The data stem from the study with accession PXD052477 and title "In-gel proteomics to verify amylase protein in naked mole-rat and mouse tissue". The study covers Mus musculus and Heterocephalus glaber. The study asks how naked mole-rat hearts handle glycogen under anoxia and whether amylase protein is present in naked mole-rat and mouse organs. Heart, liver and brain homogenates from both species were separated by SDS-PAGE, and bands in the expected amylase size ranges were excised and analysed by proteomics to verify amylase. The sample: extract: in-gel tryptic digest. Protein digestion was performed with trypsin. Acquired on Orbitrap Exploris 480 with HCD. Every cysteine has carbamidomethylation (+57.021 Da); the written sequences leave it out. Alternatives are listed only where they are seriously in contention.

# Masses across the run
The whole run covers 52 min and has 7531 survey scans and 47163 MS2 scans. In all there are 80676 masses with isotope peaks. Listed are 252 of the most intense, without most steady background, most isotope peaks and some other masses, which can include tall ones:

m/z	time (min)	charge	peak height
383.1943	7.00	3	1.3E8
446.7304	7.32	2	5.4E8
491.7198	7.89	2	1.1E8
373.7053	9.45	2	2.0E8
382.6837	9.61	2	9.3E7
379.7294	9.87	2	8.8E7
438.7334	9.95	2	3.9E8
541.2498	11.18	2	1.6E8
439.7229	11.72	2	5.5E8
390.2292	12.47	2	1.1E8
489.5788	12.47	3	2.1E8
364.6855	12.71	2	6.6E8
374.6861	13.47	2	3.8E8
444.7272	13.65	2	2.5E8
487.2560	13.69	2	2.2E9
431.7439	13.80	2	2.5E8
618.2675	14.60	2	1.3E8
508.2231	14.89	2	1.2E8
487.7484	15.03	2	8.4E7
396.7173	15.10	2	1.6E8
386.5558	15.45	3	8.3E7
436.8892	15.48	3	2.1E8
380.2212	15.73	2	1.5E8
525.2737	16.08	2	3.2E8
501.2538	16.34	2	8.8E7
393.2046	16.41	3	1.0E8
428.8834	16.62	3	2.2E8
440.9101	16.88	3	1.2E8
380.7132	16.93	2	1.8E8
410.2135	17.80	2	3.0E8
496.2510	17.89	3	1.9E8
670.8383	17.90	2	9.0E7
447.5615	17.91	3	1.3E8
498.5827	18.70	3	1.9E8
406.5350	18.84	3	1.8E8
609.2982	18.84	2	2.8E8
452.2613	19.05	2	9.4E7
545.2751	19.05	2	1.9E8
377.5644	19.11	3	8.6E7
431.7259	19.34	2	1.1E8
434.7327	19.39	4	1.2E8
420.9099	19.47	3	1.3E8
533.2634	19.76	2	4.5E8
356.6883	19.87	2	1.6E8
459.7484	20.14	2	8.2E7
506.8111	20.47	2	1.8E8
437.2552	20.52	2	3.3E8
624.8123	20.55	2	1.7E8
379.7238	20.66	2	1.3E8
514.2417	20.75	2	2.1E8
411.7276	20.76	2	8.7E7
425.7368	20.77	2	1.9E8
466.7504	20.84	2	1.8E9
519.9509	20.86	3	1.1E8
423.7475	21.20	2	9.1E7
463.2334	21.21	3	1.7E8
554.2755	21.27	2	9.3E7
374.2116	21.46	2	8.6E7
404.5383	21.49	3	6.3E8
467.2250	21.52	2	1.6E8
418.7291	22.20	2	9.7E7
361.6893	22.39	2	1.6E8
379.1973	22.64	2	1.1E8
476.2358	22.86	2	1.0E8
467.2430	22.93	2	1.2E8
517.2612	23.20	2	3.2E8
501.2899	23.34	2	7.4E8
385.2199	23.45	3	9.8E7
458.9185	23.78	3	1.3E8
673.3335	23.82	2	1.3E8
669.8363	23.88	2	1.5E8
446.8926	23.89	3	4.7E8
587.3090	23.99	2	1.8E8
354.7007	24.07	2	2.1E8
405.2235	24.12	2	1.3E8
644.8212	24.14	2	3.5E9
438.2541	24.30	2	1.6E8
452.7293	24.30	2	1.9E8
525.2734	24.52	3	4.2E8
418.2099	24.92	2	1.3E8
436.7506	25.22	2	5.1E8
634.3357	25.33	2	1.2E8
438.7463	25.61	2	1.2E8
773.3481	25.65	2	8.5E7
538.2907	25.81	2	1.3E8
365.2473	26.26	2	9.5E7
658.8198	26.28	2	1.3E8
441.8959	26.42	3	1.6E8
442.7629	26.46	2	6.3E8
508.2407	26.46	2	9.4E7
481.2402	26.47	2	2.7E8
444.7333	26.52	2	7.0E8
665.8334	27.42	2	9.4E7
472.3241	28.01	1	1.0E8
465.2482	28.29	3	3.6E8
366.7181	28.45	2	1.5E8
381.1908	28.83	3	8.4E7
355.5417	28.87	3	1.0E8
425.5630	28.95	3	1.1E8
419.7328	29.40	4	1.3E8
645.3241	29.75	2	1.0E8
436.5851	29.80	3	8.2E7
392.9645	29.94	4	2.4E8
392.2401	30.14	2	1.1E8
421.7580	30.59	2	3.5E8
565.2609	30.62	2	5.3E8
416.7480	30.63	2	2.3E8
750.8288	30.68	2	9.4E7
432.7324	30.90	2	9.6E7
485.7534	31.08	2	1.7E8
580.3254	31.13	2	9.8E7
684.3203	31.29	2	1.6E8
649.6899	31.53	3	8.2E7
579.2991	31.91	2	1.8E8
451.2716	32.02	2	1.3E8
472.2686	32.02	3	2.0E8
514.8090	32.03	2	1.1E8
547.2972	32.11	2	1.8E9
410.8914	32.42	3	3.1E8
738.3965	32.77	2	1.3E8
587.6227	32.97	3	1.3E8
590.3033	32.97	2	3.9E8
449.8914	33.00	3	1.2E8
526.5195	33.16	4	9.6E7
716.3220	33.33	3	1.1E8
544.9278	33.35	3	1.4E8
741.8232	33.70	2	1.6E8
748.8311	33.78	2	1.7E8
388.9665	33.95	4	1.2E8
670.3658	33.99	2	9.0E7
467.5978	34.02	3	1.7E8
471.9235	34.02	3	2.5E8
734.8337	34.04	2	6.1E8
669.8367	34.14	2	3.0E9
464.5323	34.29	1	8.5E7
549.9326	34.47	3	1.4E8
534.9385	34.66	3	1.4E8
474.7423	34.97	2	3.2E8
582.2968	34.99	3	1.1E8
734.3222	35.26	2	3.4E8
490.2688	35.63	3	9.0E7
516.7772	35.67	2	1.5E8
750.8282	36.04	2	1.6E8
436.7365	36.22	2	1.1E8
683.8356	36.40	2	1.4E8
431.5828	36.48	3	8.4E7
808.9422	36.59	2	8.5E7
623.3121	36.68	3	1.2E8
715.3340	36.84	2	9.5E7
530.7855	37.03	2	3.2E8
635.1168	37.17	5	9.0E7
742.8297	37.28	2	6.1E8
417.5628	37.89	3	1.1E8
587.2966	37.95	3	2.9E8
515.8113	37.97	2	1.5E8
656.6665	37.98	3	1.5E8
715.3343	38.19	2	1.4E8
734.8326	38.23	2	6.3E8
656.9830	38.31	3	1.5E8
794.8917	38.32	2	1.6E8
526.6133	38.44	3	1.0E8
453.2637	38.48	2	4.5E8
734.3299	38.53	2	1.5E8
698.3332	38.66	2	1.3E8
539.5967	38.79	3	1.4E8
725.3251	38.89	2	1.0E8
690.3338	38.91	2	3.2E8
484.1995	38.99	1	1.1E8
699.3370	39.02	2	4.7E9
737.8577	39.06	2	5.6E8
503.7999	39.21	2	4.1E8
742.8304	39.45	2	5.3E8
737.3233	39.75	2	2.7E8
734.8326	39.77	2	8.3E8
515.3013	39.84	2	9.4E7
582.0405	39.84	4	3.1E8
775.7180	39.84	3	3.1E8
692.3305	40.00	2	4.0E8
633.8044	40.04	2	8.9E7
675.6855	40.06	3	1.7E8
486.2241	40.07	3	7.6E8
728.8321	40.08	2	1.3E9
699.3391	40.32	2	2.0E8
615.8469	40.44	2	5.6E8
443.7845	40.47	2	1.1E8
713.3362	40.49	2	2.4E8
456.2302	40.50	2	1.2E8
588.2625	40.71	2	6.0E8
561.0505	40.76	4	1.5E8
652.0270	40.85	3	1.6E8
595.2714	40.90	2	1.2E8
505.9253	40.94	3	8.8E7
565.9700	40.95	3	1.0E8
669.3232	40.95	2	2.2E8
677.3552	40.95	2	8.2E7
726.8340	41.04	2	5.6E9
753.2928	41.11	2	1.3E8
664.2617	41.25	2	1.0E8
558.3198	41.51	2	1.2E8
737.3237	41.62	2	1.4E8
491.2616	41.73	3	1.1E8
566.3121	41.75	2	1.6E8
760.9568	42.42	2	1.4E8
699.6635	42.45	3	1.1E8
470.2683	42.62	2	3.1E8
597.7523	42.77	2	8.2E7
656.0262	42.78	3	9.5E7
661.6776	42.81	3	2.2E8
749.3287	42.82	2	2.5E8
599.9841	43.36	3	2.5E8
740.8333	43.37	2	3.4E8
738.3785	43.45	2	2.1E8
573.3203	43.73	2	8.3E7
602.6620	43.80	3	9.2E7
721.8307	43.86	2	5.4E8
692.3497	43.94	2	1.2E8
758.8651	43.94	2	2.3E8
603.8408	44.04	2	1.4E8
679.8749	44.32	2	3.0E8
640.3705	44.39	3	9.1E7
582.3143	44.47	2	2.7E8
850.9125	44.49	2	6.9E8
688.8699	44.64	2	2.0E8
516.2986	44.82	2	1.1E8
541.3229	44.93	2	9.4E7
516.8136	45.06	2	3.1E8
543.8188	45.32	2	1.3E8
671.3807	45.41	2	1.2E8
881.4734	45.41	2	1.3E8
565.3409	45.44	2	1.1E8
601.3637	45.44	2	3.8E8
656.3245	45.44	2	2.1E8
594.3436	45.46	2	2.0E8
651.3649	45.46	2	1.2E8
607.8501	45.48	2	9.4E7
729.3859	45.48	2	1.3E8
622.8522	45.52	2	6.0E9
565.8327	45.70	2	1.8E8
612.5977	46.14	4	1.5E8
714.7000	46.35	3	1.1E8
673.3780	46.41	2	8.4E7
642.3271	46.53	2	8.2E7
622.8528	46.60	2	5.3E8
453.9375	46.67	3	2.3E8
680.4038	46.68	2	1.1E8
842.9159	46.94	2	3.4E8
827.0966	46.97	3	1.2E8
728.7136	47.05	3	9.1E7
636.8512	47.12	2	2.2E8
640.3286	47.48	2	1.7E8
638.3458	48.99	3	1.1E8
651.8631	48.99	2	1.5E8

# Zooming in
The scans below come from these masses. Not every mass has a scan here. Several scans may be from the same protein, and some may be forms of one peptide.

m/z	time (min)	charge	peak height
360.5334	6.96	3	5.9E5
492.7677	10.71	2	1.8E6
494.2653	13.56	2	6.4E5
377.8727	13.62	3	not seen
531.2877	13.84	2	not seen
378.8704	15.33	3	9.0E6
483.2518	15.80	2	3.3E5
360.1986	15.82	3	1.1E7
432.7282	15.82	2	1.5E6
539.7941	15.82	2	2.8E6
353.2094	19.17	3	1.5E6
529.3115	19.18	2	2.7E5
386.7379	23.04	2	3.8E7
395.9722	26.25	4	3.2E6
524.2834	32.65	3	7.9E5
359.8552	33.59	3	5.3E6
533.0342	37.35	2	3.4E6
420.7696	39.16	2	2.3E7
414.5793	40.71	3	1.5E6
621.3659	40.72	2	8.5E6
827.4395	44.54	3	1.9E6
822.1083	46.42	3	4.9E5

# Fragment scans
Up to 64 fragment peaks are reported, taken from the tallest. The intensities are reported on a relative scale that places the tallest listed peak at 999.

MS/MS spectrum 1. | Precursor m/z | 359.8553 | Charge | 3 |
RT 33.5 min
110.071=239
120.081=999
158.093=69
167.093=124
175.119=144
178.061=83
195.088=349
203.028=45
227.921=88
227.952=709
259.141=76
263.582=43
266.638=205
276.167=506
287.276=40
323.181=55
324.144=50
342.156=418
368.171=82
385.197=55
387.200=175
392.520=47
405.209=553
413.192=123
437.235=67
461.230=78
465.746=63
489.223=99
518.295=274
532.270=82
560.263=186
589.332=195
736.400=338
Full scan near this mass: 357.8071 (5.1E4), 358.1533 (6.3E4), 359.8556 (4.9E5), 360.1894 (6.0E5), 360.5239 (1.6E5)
Labelled peaks: {"y1": 175.119, "y2": 276.167, "y3": 405.209, "y4": 518.295, "y5": 589.332, "y6": 736.400, "y7(2+)": 437.235, "y8(2+)": 465.746, "b3": 342.156, "b4": 489.223, "b5": 560.263, "y1-17": 158.093, "y2-17": 259.141, "y3-18": 387.200, "b3-18": 324.144, "a4": 461.230, "a5": 532.270, "internal-GH-28": 167.093, "internal-GH": 195.088, "internal-GHFA": 413.192, "immonium H": 110.071, "immonium F": 120.081}
Candidate peptides:
* FGHFALETR	confident, 99%

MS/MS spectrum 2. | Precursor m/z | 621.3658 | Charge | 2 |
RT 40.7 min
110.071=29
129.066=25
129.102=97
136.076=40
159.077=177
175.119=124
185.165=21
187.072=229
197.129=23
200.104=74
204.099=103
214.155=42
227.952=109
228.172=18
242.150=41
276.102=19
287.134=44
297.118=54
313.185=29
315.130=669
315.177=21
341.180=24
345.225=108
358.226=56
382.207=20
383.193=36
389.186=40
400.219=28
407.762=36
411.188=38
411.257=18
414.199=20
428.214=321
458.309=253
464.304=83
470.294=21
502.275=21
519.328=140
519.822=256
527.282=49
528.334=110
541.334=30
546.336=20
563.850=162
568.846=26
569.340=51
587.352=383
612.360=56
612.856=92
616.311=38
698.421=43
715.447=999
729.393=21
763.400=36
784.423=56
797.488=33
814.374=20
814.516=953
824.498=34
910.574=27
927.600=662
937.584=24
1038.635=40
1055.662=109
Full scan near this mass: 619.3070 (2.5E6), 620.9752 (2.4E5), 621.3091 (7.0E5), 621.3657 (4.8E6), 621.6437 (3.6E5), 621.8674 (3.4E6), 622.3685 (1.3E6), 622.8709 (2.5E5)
Labelled peaks: {"y1": 175.119, "y3": 345.225, "y4": 458.309, "y5": 587.352, "y6": 715.447, "y6(2+)": 358.226, "y7": 814.516, "y7(2+)": 407.762, "y8": 927.600, "y8(2+)": 464.304, "y9": 1055.662, "y9(2+)": 528.334, "y10(2+)": 563.850, "b2": 187.072, "b3": 315.130, "b4": 428.214, "b5": 527.282, "b7": 784.423, "y5-18": 569.340, "y6-17": 698.421, "y7-17": 797.488, "y8-17": 910.574, "y9-17": 1038.635, "y9-18(2+)": 519.328, "y9-17(2+)": 519.822, "b3-18": 297.118, "b4-17": 411.188, "a2": 159.077, "a3": 287.134, "a4": 400.219, "precursor-18(2+)": 612.360, "precursor-17(2+)": 612.856, "internal-AQ": 200.104, "internal-QL-28": 214.155, "internal-VK": 228.172, "internal-QL": 242.150, "internal-AQL": 313.185}
Candidate peptides:
* DAQLVKELGLR	confident, 99%

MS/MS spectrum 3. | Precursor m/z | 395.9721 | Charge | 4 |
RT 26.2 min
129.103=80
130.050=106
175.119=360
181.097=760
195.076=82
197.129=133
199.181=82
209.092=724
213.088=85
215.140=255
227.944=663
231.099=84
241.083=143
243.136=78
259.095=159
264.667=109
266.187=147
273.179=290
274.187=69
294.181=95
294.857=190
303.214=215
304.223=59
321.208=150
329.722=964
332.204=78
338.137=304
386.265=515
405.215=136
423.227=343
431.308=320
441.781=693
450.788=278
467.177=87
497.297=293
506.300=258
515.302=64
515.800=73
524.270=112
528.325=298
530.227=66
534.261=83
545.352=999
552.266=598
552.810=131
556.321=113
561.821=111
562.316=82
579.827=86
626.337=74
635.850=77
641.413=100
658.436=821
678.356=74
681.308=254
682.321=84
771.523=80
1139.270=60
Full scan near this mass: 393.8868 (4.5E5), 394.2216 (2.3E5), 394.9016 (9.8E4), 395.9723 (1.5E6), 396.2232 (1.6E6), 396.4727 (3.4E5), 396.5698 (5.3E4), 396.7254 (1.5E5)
Labelled peaks: {"y1": 175.119, "y2": 303.214, "y3": 431.308, "y4": 545.352, "y4(2+)": 273.179, "y5": 658.436, "y5(2+)": 329.722, "y6": 771.523, "y6(2+)": 386.265, "y7(2+)": 450.788, "y8(2+)": 515.302, "y9(2+)": 579.827, "b2": 215.140, "b4": 423.227, "b5": 552.266, "b6": 681.308, "y4-17": 528.325, "y4-17(2+)": 264.667, "y5-17": 641.413, "y5-17(2+)": 321.208, "y7-18(2+)": 441.781, "y8-18(2+)": 506.300, "y10-18(2+)": 626.337, "b2-18": 197.129, "b3-18": 294.181, "b4-18": 405.215, "b5-18": 534.261, "a5": 524.270, "internal-PE(-h2o)-28": 181.097, "internal-PE(-h2o)": 209.092, "internal-E(-h2o)E-28": 213.088, "internal-EE-28": 231.099, "internal-E(-h2o)E": 241.083, "internal-EI": 243.136, "internal-EE": 259.095, "internal-PE(-h2o)E": 338.137, "internal-PE(-h2o)EE": 467.177, "y8(2+) isotope": 515.800}
Candidate peptides:
* LTPE(-h2o)EEEILNKKR	unlikely, 35%
* LT(-h2o)PEEEEILNKKR	unlikely, 35%
* LTPEEEE(-h2o)ILNKKR	unlikely, 5%
The peaks do not settle the modification site.

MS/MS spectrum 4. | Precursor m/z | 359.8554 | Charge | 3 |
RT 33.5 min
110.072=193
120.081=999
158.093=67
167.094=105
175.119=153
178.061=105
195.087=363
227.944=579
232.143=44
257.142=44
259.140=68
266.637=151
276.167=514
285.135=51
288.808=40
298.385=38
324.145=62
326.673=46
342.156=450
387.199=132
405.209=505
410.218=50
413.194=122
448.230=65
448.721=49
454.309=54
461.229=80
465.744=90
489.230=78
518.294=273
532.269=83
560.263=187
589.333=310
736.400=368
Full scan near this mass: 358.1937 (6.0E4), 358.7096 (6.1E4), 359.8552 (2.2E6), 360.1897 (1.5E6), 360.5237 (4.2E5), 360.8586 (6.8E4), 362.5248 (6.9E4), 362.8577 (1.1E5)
The same precursor as scan 1 and at about the same time. Shared peaks include scan 1's b5, y1, y2, y3, y4, y5, y6 and y8(2+).
Labelled peaks: {"y1": 175.119, "y2": 276.167, "y3": 405.209, "y4": 518.294, "y5": 589.333, "y6": 736.400, "y8(2+)": 465.744, "b3": 342.156, "b4": 489.230, "b5": 560.263, "y1-17": 158.093, "y2-17": 259.140, "y3-18": 387.199, "b3-18": 324.145, "a4": 461.229, "a5": 532.269, "internal-GH-28": 167.094, "internal-GH": 195.087, "internal-HF-28": 257.142, "internal-HF": 285.135, "internal-GHFA": 413.194, "immonium H": 110.072, "immonium F": 120.081}
Candidate peptides:
* FGHFALETR	confident, 99%

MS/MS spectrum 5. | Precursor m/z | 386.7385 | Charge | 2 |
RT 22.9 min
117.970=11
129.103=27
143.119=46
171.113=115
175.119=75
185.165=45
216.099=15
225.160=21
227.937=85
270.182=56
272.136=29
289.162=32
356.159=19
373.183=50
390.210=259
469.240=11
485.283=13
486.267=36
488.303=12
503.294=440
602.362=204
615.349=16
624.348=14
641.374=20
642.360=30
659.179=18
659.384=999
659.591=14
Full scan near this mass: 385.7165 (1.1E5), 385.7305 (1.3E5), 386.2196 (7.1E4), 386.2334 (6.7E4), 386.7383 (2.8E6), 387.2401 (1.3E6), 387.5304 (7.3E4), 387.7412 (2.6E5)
Labelled peaks: {"y1": 175.119, "y2": 289.162, "y3": 390.210, "y4": 503.294, "y5": 602.362, "y6": 659.384, "b2": 171.113, "b3": 270.182, "y2-17": 272.136, "y3-17": 373.183, "y4-18": 485.283, "y4-17": 486.267, "y6-18": 641.374, "y6-17": 642.360, "a2": 143.119, "internal-TN": 216.099}
Candidate peptides:
* IGVITNR	confident, 99%

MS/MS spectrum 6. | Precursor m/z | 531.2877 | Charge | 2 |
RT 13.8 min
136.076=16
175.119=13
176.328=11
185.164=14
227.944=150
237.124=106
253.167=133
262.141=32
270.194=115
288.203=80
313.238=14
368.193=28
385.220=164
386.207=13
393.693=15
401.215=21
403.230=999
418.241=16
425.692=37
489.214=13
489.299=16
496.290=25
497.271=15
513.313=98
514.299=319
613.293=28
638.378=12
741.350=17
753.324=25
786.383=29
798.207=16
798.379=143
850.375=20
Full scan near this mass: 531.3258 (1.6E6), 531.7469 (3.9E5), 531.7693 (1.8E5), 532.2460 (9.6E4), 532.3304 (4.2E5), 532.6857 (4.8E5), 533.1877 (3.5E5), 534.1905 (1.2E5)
Labelled peaks: no ion series assigned
Candidate peptides: no reliable match

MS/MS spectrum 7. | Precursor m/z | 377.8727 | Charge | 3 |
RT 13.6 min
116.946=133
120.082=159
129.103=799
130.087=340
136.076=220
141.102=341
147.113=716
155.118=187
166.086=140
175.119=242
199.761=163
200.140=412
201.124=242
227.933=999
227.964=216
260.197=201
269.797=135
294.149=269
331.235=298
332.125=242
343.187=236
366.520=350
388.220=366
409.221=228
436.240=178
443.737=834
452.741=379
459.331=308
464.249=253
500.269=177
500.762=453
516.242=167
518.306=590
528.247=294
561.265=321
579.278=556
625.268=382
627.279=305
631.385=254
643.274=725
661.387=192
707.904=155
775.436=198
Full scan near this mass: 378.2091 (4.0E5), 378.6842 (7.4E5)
Labelled peaks: {"y1": 147.113, "y2": 260.197, "y3": 331.235, "y4": 459.331, "y6": 661.387, "y7": 775.436, "y7(2+)": 388.220, "y8(2+)": 452.741, "y1-18": 129.103, "y1-17": 130.087, "y8-18(2+)": 443.737, "y9-17(2+)": 500.762, "a2": 200.140}
Candidate peptides:
* NIENSDKAIK	confident, 99%

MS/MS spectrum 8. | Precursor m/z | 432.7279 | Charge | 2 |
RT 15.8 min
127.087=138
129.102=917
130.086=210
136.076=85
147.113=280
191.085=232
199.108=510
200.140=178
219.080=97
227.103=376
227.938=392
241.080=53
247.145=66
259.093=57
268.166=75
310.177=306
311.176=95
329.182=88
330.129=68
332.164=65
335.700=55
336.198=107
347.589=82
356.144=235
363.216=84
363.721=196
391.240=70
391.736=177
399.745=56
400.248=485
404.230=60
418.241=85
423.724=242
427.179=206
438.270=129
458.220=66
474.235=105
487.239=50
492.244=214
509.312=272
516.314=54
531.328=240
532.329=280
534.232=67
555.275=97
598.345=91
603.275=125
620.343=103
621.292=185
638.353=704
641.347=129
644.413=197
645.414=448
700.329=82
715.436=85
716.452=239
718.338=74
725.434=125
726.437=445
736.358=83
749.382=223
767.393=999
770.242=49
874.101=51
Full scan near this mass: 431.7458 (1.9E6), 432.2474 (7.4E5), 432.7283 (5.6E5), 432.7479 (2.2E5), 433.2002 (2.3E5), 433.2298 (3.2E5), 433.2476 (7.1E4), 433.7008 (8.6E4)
Labelled peaks: {"y1": 147.113, "y2": 310.177, "y3": 438.270, "y4": 509.312, "y5": 638.353, "y6": 767.393, "b2": 227.103, "b3": 356.144, "b4": 427.179, "b5": 555.275, "b6": 718.338, "y1-18": 129.102, "y1-17": 130.086, "y5-18": 620.343, "y6-18": 749.382, "b6-18": 700.329, "a2": 199.108, "precursor-18(2+)": 423.724, "internal-AK": 200.140, "internal-EE-18": 241.080, "internal-EE": 259.093, "internal-EAK": 329.182, "internal-EEA": 330.129, "internal-EAKY": 492.244, "immonium Y": 136.076}
Candidate peptides:
* PEEAKYK	confident, 99%

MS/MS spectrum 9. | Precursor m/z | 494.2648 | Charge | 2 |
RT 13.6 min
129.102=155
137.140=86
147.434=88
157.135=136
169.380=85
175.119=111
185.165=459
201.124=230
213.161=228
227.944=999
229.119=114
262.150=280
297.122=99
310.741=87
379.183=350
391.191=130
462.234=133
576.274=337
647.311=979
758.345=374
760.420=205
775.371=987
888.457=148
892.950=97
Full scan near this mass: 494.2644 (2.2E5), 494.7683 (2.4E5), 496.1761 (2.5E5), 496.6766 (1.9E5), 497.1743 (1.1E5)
Labelled peaks: {"y1": 175.119, "y2": 262.150, "y3": 391.191, "y4": 462.234, "y5": 576.274, "y6": 647.311, "y7": 775.371, "y8": 888.457, "b2": 213.161, "y7-17": 758.345, "y7-18(2+)": 379.183, "a2": 185.165}
Candidate peptides:
* VLQANAESR	confident, 99%

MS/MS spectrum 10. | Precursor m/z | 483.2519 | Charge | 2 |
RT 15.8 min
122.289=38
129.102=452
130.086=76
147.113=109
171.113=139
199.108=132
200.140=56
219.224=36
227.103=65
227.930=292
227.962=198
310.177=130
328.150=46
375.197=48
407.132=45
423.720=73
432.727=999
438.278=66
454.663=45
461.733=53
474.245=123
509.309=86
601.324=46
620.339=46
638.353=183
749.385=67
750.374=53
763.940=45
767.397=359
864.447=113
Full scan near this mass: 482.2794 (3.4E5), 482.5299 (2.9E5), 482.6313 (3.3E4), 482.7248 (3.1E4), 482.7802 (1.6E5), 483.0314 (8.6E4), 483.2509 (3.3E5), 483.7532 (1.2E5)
Against scan 8, the neutral mass is about 101.05 Da heavier. The two peak together, so the shorter may have broken off the longer in the ion source. Shared peaks include that scan's y1, y2, y3, y4, y5 and y6. Moved by the same mass: that scan's b2 to 328.150 (b3 here).
Labelled peaks: {"y1": 147.113, "y2": 310.177, "y3": 438.278, "y4": 509.309, "y5": 638.353, "y6": 767.397, "y7": 864.447, "y7(2+)": 432.727, "b2": 199.108, "b3": 328.150, "y1-18": 129.102, "y1-17": 130.086, "y5-18": 620.339, "y6-18": 749.385, "y6-17": 750.374, "y6-18(2+)": 375.197, "y7-18(2+)": 423.720, "a2": 171.113, "precursor-18(2+)": 474.245, "internal-AK": 200.140, "internal-PE": 227.103}
Candidate peptides:
* TPEEAKYK	confident, 99%

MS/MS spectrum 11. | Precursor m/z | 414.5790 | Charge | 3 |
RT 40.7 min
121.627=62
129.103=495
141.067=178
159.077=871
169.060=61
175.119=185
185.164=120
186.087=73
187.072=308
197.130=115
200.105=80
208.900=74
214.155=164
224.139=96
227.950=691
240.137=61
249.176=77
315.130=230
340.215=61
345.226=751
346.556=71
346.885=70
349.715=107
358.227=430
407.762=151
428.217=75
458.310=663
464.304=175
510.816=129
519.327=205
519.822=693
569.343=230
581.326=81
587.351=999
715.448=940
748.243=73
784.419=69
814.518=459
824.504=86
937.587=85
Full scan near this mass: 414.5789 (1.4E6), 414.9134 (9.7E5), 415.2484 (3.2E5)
The same neutral mass as scan 2, in a different charge state and at about the same time. The peaks in common include that scan's y3, y4, y5, y6, y6(2+), y7, y7(2+) and y8(2+).
Labelled peaks: {"y1": 175.119, "y3": 345.226, "y4": 458.310, "y5": 587.351, "y6": 715.448, "y6(2+)": 358.227, "y7": 814.518, "y7(2+)": 407.762, "y8(2+)": 464.304, "b2": 187.072, "b3": 315.130, "b4": 428.217, "b7": 784.419, "y5-18": 569.343, "y6-17(2+)": 349.715, "y9-18(2+)": 519.327, "y9-17(2+)": 519.822, "b2-18": 169.060, "a2": 159.077, "internal-AQ": 200.105}
Candidate peptides:
* DAQLVKELGLR	confident, 99%

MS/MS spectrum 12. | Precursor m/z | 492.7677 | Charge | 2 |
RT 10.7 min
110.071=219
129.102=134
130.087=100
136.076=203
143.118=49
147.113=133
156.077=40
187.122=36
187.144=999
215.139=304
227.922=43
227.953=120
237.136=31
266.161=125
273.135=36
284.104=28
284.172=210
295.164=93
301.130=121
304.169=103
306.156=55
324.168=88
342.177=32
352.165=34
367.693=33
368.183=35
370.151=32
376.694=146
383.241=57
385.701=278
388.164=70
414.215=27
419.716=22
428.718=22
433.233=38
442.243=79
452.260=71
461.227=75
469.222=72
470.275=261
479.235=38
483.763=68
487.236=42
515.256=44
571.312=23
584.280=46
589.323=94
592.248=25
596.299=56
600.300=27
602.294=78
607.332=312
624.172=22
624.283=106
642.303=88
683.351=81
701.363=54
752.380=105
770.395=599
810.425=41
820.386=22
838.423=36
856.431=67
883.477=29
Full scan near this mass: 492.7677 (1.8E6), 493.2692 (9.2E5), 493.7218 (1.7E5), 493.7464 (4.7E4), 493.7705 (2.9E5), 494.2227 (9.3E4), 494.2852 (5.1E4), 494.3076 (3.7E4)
Labelled peaks: {"y1": 147.113, "y2": 284.172, "y3": 383.241, "y4": 470.275, "y5": 607.332, "y5(2+)": 304.169, "y6": 770.395, "y6(2+)": 385.701, "y7": 883.477, "y7(2+)": 442.243, "b2": 215.139, "b4": 515.256, "b5": 602.294, "b6": 701.363, "b7": 838.423, "b7(2+)": 419.716, "y1-18": 129.102, "y1-17": 130.087, "y2-18": 266.161, "y4-18": 452.260, "y5-18": 589.323, "y5-18(2+)": 295.164, "y6-18": 752.380, "y6-18(2+)": 376.694, "b5-18": 584.280, "b6-18": 683.351, "b6-18(2+)": 342.177, "a2": 187.144, "a7": 810.425, "precursor-18(2+)": 483.763, "internal-VH": 237.136, "internal-YH-28": 273.135, "internal-YH": 301.130, "internal-HSV-18": 306.156, "internal-HSV": 324.168, "internal-YHS-18": 370.151, "internal-YHS": 388.164, "internal-LYH": 414.215, "internal-HSVH": 461.227, "immonium H": 110.071, "immonium Y": 136.076}
Candidate peptides:
* TLYHSVHK	confident, 99%

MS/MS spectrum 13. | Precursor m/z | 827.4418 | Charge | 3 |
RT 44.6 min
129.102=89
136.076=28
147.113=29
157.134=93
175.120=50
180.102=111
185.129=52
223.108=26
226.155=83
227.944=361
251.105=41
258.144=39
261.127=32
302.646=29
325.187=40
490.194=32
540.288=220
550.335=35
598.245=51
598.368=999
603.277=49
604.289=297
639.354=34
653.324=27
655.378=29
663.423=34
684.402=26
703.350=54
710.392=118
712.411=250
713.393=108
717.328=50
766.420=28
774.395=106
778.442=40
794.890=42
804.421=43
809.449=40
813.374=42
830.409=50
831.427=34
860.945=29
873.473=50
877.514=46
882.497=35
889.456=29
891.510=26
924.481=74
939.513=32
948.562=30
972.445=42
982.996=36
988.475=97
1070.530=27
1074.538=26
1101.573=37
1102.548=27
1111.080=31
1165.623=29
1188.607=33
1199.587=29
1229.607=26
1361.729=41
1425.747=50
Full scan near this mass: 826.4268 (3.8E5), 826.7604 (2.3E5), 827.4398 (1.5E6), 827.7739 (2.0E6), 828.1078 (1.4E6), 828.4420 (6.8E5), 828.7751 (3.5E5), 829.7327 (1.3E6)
Labelled peaks: {"y1": 175.120, "y5": 604.289, "y5(2+)": 302.646, "y6": 703.350, "y7": 774.395, "y8": 873.473, "y9": 988.475, "y10": 1101.573, "y11": 1229.607, "y13": 1425.747, "y13(2+)": 713.393, "y16(2+)": 882.497, "y17(2+)": 939.513, "b2": 261.127, "b4": 490.194, "b5": 603.277, "b6": 717.328, "b7": 830.409, "b14(2+)": 804.421, "y5-64": 540.288, "y6-64": 639.354, "y7-64": 710.392, "b6-64": 653.324, "b7-17": 813.374, "b12-18": 1361.729, "internal-NLP": 325.187, "internal-PKPVQ": 550.335, "internal-PKPVQI": 663.423}
Candidate peptides:
* LM(ox)DNLNLPKPVQIDVAVPANM(ox)R	confident, 99%

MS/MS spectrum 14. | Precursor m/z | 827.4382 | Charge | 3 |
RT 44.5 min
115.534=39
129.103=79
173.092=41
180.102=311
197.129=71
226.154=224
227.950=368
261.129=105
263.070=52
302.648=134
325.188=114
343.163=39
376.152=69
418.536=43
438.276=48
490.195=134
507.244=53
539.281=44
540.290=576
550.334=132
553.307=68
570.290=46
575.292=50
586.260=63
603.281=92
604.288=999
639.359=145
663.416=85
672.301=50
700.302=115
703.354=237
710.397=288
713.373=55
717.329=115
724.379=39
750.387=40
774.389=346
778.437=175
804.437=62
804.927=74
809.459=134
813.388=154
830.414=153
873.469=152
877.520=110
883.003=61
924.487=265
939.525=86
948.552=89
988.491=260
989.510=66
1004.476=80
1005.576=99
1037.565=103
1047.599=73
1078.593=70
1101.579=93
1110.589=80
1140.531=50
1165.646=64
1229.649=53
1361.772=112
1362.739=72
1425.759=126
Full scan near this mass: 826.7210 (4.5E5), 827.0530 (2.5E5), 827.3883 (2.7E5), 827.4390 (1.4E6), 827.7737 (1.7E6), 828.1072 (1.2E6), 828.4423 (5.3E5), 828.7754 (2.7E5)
The same precursor as scan 13 and at about the same time. Shared peaks include scan 13's y5(2+), y6, y7, y8, y9, y10, y13 and y17(2+).
Labelled peaks: {"y4": 507.244, "y5": 604.288, "y5(2+)": 302.648, "y6": 703.354, "y7": 774.389, "y8": 873.469, "y9": 988.491, "y10": 1101.579, "y11": 1229.649, "y13": 1425.759, "y13(2+)": 713.373, "y17(2+)": 939.525, "y20(2+)": 1110.589, "b2": 261.129, "b3": 376.152, "b4": 490.195, "b5": 603.281, "b6": 717.329, "b7": 830.414, "b14(2+)": 804.437, "y5-64": 540.290, "y6-64": 639.359, "y7-64": 710.397, "y20-64(2+)": 1078.593, "b2-64": 197.129, "b5-64": 539.281, "b5-17": 586.260, "b6-17": 700.302, "b7-17": 813.388, "b9-18": 1037.565, "a5": 575.292, "internal-PK": 226.154, "internal-M(ox)D": 263.070, "internal-NLP": 325.188, "internal-DNL": 343.163, "internal-LNLP": 438.276, "internal-PKPVQ": 550.334}
Candidate peptides:
* LM(ox)DNLNLPKPVQIDVAVPANM(ox)R	confident, 99%

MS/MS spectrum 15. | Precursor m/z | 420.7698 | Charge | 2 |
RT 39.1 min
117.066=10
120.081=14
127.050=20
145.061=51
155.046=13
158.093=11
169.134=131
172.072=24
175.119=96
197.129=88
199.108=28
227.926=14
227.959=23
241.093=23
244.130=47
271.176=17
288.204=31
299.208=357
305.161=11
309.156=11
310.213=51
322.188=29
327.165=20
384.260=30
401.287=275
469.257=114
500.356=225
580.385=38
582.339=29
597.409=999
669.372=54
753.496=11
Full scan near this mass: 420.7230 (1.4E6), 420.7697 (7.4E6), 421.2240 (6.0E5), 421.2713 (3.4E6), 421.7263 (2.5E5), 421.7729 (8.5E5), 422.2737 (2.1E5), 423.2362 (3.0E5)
Labelled peaks: {"y1": 175.119, "y2": 288.204, "y3": 401.287, "y4": 500.356, "y5": 597.409, "y5(2+)": 299.208, "y7": 753.496, "b2": 145.061, "b3": 244.130, "y1-17": 158.093, "y2-17": 271.176, "y3-17": 384.260, "y5-17": 580.385, "b2-18": 127.050, "a2": 117.066, "internal-VP-28": 169.134, "internal-VP": 197.129, "internal-PVL": 310.213}
Candidate peptides:
* SGVPVLLR	confident, 99%

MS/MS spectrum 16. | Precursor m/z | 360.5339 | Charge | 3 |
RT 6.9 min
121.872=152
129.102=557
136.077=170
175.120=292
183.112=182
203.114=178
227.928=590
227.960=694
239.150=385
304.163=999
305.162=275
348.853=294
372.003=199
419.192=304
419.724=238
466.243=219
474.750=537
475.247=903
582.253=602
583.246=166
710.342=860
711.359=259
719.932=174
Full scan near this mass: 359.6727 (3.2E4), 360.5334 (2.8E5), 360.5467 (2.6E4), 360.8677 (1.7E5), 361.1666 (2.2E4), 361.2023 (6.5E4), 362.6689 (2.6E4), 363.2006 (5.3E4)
Labelled peaks: {"y1": 175.120, "y2": 304.163, "y3": 419.192, "y4": 582.253, "y5": 710.342, "y6(2+)": 419.724, "y7-18(2+)": 474.750, "y7-17(2+)": 475.247, "immonium Y": 136.077}
Candidate peptides:
* IQKKYDER	confident, 99%

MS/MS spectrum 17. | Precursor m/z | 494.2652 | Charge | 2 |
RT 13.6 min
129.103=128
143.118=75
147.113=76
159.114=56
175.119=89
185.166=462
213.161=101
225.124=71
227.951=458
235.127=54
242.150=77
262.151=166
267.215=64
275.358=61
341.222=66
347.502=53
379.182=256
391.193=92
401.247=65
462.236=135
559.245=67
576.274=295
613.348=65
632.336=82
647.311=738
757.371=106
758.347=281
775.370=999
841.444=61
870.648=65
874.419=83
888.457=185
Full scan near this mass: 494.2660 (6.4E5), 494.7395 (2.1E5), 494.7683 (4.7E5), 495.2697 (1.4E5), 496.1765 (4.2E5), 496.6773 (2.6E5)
Same precursor as scan 9 and at about the same time. Shared peaks include scan 9's y1, y2, y3, y4, y5, y6, y7 and y8.
Labelled peaks: {"y1": 175.119, "y2": 262.151, "y3": 391.193, "y4": 462.236, "y5": 576.274, "y6": 647.311, "y7": 775.370, "y8": 888.457, "b2": 213.161, "b3": 341.222, "y5-17": 559.245, "y7-17": 758.347, "y7-18(2+)": 379.182, "a2": 185.166, "internal-LQ": 242.150}
Candidate peptides:
* VLQANAESR	confident, 99%

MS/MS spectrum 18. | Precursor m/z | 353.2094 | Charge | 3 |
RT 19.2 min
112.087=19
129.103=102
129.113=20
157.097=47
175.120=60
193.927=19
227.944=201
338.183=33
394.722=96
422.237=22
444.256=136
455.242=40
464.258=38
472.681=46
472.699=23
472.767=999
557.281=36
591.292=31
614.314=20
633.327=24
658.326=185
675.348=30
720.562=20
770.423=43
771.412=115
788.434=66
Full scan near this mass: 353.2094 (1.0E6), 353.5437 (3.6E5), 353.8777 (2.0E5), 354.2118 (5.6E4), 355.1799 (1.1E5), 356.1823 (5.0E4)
Against scan 5, this peptide measures about 285.14 Da heavier. The peaks in common include that scan's y1. Moved by the same mass: that scan's y3 to 675.348 (y5 here), y4 to 788.434 (y6 here).
Labelled peaks: {"y1": 175.120, "y5": 675.348, "y5(2+)": 338.183, "y6": 788.434, "y6(2+)": 394.722, "y7(2+)": 444.256, "y8(2+)": 472.767, "y4-17": 557.281, "y5-17": 658.326, "y6-18": 770.423, "y6-17": 771.412, "y8-17(2+)": 464.258, "internal-GV-28": 129.103, "internal-GV": 157.097, "immonium R-17": 112.087, "immonium R": 129.113}
Candidate peptides:
* IGVITNRER	confident, 99%

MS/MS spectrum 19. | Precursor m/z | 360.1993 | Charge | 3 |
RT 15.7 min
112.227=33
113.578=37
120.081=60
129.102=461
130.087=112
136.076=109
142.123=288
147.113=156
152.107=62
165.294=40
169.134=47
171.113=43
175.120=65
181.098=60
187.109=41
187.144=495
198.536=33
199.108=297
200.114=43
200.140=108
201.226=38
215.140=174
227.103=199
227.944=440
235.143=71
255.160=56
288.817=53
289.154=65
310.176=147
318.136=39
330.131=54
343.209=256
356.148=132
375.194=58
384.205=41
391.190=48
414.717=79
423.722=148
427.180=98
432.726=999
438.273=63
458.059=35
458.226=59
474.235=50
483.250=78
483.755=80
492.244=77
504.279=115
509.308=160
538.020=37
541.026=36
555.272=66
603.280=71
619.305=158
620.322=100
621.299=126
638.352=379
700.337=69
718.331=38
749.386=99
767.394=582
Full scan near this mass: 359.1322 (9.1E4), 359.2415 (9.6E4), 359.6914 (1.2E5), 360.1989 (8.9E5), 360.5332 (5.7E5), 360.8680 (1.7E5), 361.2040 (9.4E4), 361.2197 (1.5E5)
Relative to scan 10, the neutral mass is about 113.09 Da heavier. The two peak together, so the shorter may have broken off the longer in the ion source. The peaks in common include that scan's y1, y2, y3, y4, y5, y6 and y7(2+).
Labelled peaks: {"y1": 147.113, "y2": 310.176, "y3": 438.273, "y4": 509.308, "y4(2+)": 255.160, "y5": 638.352, "y6": 767.394, "y6(2+)": 384.205, "y7(2+)": 432.726, "y8(2+)": 483.250, "b2": 215.140, "y1-18": 129.102, "y1-17": 130.087, "y6-18": 749.386, "y6-18(2+)": 375.194, "y7-18(2+)": 423.722, "b8-17(2+)": 458.226, "a2": 187.144, "internal-TP-28": 171.113, "internal-TP-18": 181.098, "internal-TP": 199.108, "internal-AK": 200.140, "internal-PE": 227.103, "internal-EEA": 330.131, "internal-PEE": 356.148, "internal-PEEA": 427.180, "internal-EAKY": 492.244, "immonium Y": 136.076, "y8(2+) isotope": 483.755}
Candidate peptides:
* ITPEEAKYK	confident, 99%

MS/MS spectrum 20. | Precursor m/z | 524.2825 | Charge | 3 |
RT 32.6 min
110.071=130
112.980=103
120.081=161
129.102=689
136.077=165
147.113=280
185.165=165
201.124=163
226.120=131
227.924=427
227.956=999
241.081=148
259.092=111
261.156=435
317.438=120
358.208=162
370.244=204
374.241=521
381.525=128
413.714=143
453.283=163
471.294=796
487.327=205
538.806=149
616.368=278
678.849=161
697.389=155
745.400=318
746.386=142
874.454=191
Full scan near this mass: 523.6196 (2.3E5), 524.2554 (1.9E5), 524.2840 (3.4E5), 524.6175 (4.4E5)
Labelled peaks: {"y1": 147.113, "y2": 261.156, "y3": 374.241, "y4": 487.327, "y5": 616.368, "y7": 874.454, "b4": 370.244, "b5": 471.294, "b7": 697.389, "b8(2+)": 413.714, "y1-18": 129.102, "b3-18(2+)": 120.081, "b5-18": 453.283, "internal-EE-18": 241.081, "internal-EE": 259.092}
Candidate peptides:
* GAKLTPEEEEILNK	confident, 99%

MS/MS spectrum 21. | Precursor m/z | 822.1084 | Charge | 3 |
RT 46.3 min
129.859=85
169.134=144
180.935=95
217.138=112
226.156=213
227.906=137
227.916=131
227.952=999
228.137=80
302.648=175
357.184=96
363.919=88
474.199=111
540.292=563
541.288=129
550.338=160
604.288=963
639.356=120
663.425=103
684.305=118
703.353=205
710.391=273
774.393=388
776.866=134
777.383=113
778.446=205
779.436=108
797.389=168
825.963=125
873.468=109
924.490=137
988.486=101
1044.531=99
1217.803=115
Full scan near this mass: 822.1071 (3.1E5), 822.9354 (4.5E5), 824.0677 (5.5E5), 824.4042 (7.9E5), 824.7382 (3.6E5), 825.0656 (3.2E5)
Against scan 14, this peptide measures about 15.99 Da lighter. Recurring here: that scan's y5, y5(2+), y6, y7, y8 and y9. Shifted by that mass: that scan's b4 to 474.199.
Labelled peaks: {"y5": 604.288, "y5(2+)": 302.648, "y6": 703.353, "y7": 774.393, "y8": 873.468, "y9": 988.486, "y15(2+)": 825.963, "b4": 474.199, "y5-64": 540.292, "y6-64": 639.356, "y7-64": 710.391, "y9-64": 924.490, "b6-17": 684.305, "b7-17": 797.389, "a2": 217.138, "internal-PKPVQ": 550.338}
Candidate peptides:
* LMDNLNLPKPVQIDVAVPANM(ox)R	probable, 90%

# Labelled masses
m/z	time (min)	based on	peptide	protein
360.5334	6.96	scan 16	IQKKYDER	Rps8
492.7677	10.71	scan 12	TLYHSVHK	Ethe1
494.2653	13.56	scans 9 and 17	VLQANAESR	BAG2
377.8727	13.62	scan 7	NIENSDKAIK	BAG2
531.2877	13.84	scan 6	not assigned	-
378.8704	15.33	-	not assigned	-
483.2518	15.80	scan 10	TPEEAKYK	Rps4x
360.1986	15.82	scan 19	ITPEEAKYK	Rps4x
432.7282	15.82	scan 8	PEEAKYK	Rps4x
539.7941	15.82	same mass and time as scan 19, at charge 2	ITPEEAKYK	Rps4x
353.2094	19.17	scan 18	IGVITNRER	Rps4x
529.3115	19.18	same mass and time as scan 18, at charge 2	IGVITNRER	Rps4x
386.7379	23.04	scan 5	IGVITNR	Rps4x
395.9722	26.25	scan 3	LTPE(-h2o)EEEILNKKR (only a guess)	Rps8, if the peptide is right
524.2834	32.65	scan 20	GAKLTPEEEEILNK	Rps8
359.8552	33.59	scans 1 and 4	FGHFALETR	Ethe1
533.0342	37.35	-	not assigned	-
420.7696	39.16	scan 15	SGVPVLLR	Ethe1
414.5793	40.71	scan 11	DAQLVKELGLR	Ethe1
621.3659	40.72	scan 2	DAQLVKELGLR	Ethe1
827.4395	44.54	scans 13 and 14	LM(ox)DNLNLPKPVQIDVAVPANM(ox)R	Ethe1
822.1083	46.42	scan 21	LMDNLNLPKPVQIDVAVPANM(ox)R	Ethe1

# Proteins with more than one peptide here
- Scans 1, 2, 4, 11, 12, 13, 14, 15 and 21: 5 peptides of Persulfide dioxygenase ETHE1, mitochondrial (Ethe1, G5AZP0, Heterocephalus glaber). These scans cover residues 19-26, 61-71, 122-130, 173-180 and 225-246 of its 254 residues.
- Scans 5, 8, 10, 18 and 19: 5 peptides of Small ribosomal subunit protein eS4 (Rps4x, P62702, Mus musculus). These scans cover residues 114-122 and 192-200 of its 263 residues.
- Scans 7, 9 and 17: 2 peptides of BAG family molecular chaperone regulator 2 (BAG2, A0A0P6JGC2, Heterocephalus glaber). These scans cover residues 180-189 and 201-209 of its 211 residues.
- Scans 16 and 20: 2 peptides of Small ribosomal subunit protein eS8 (Rps8, P62242, Mus musculus). These scans cover residues 126-139 and 145-152 of its 208 residues. Scan 3 may belong here too.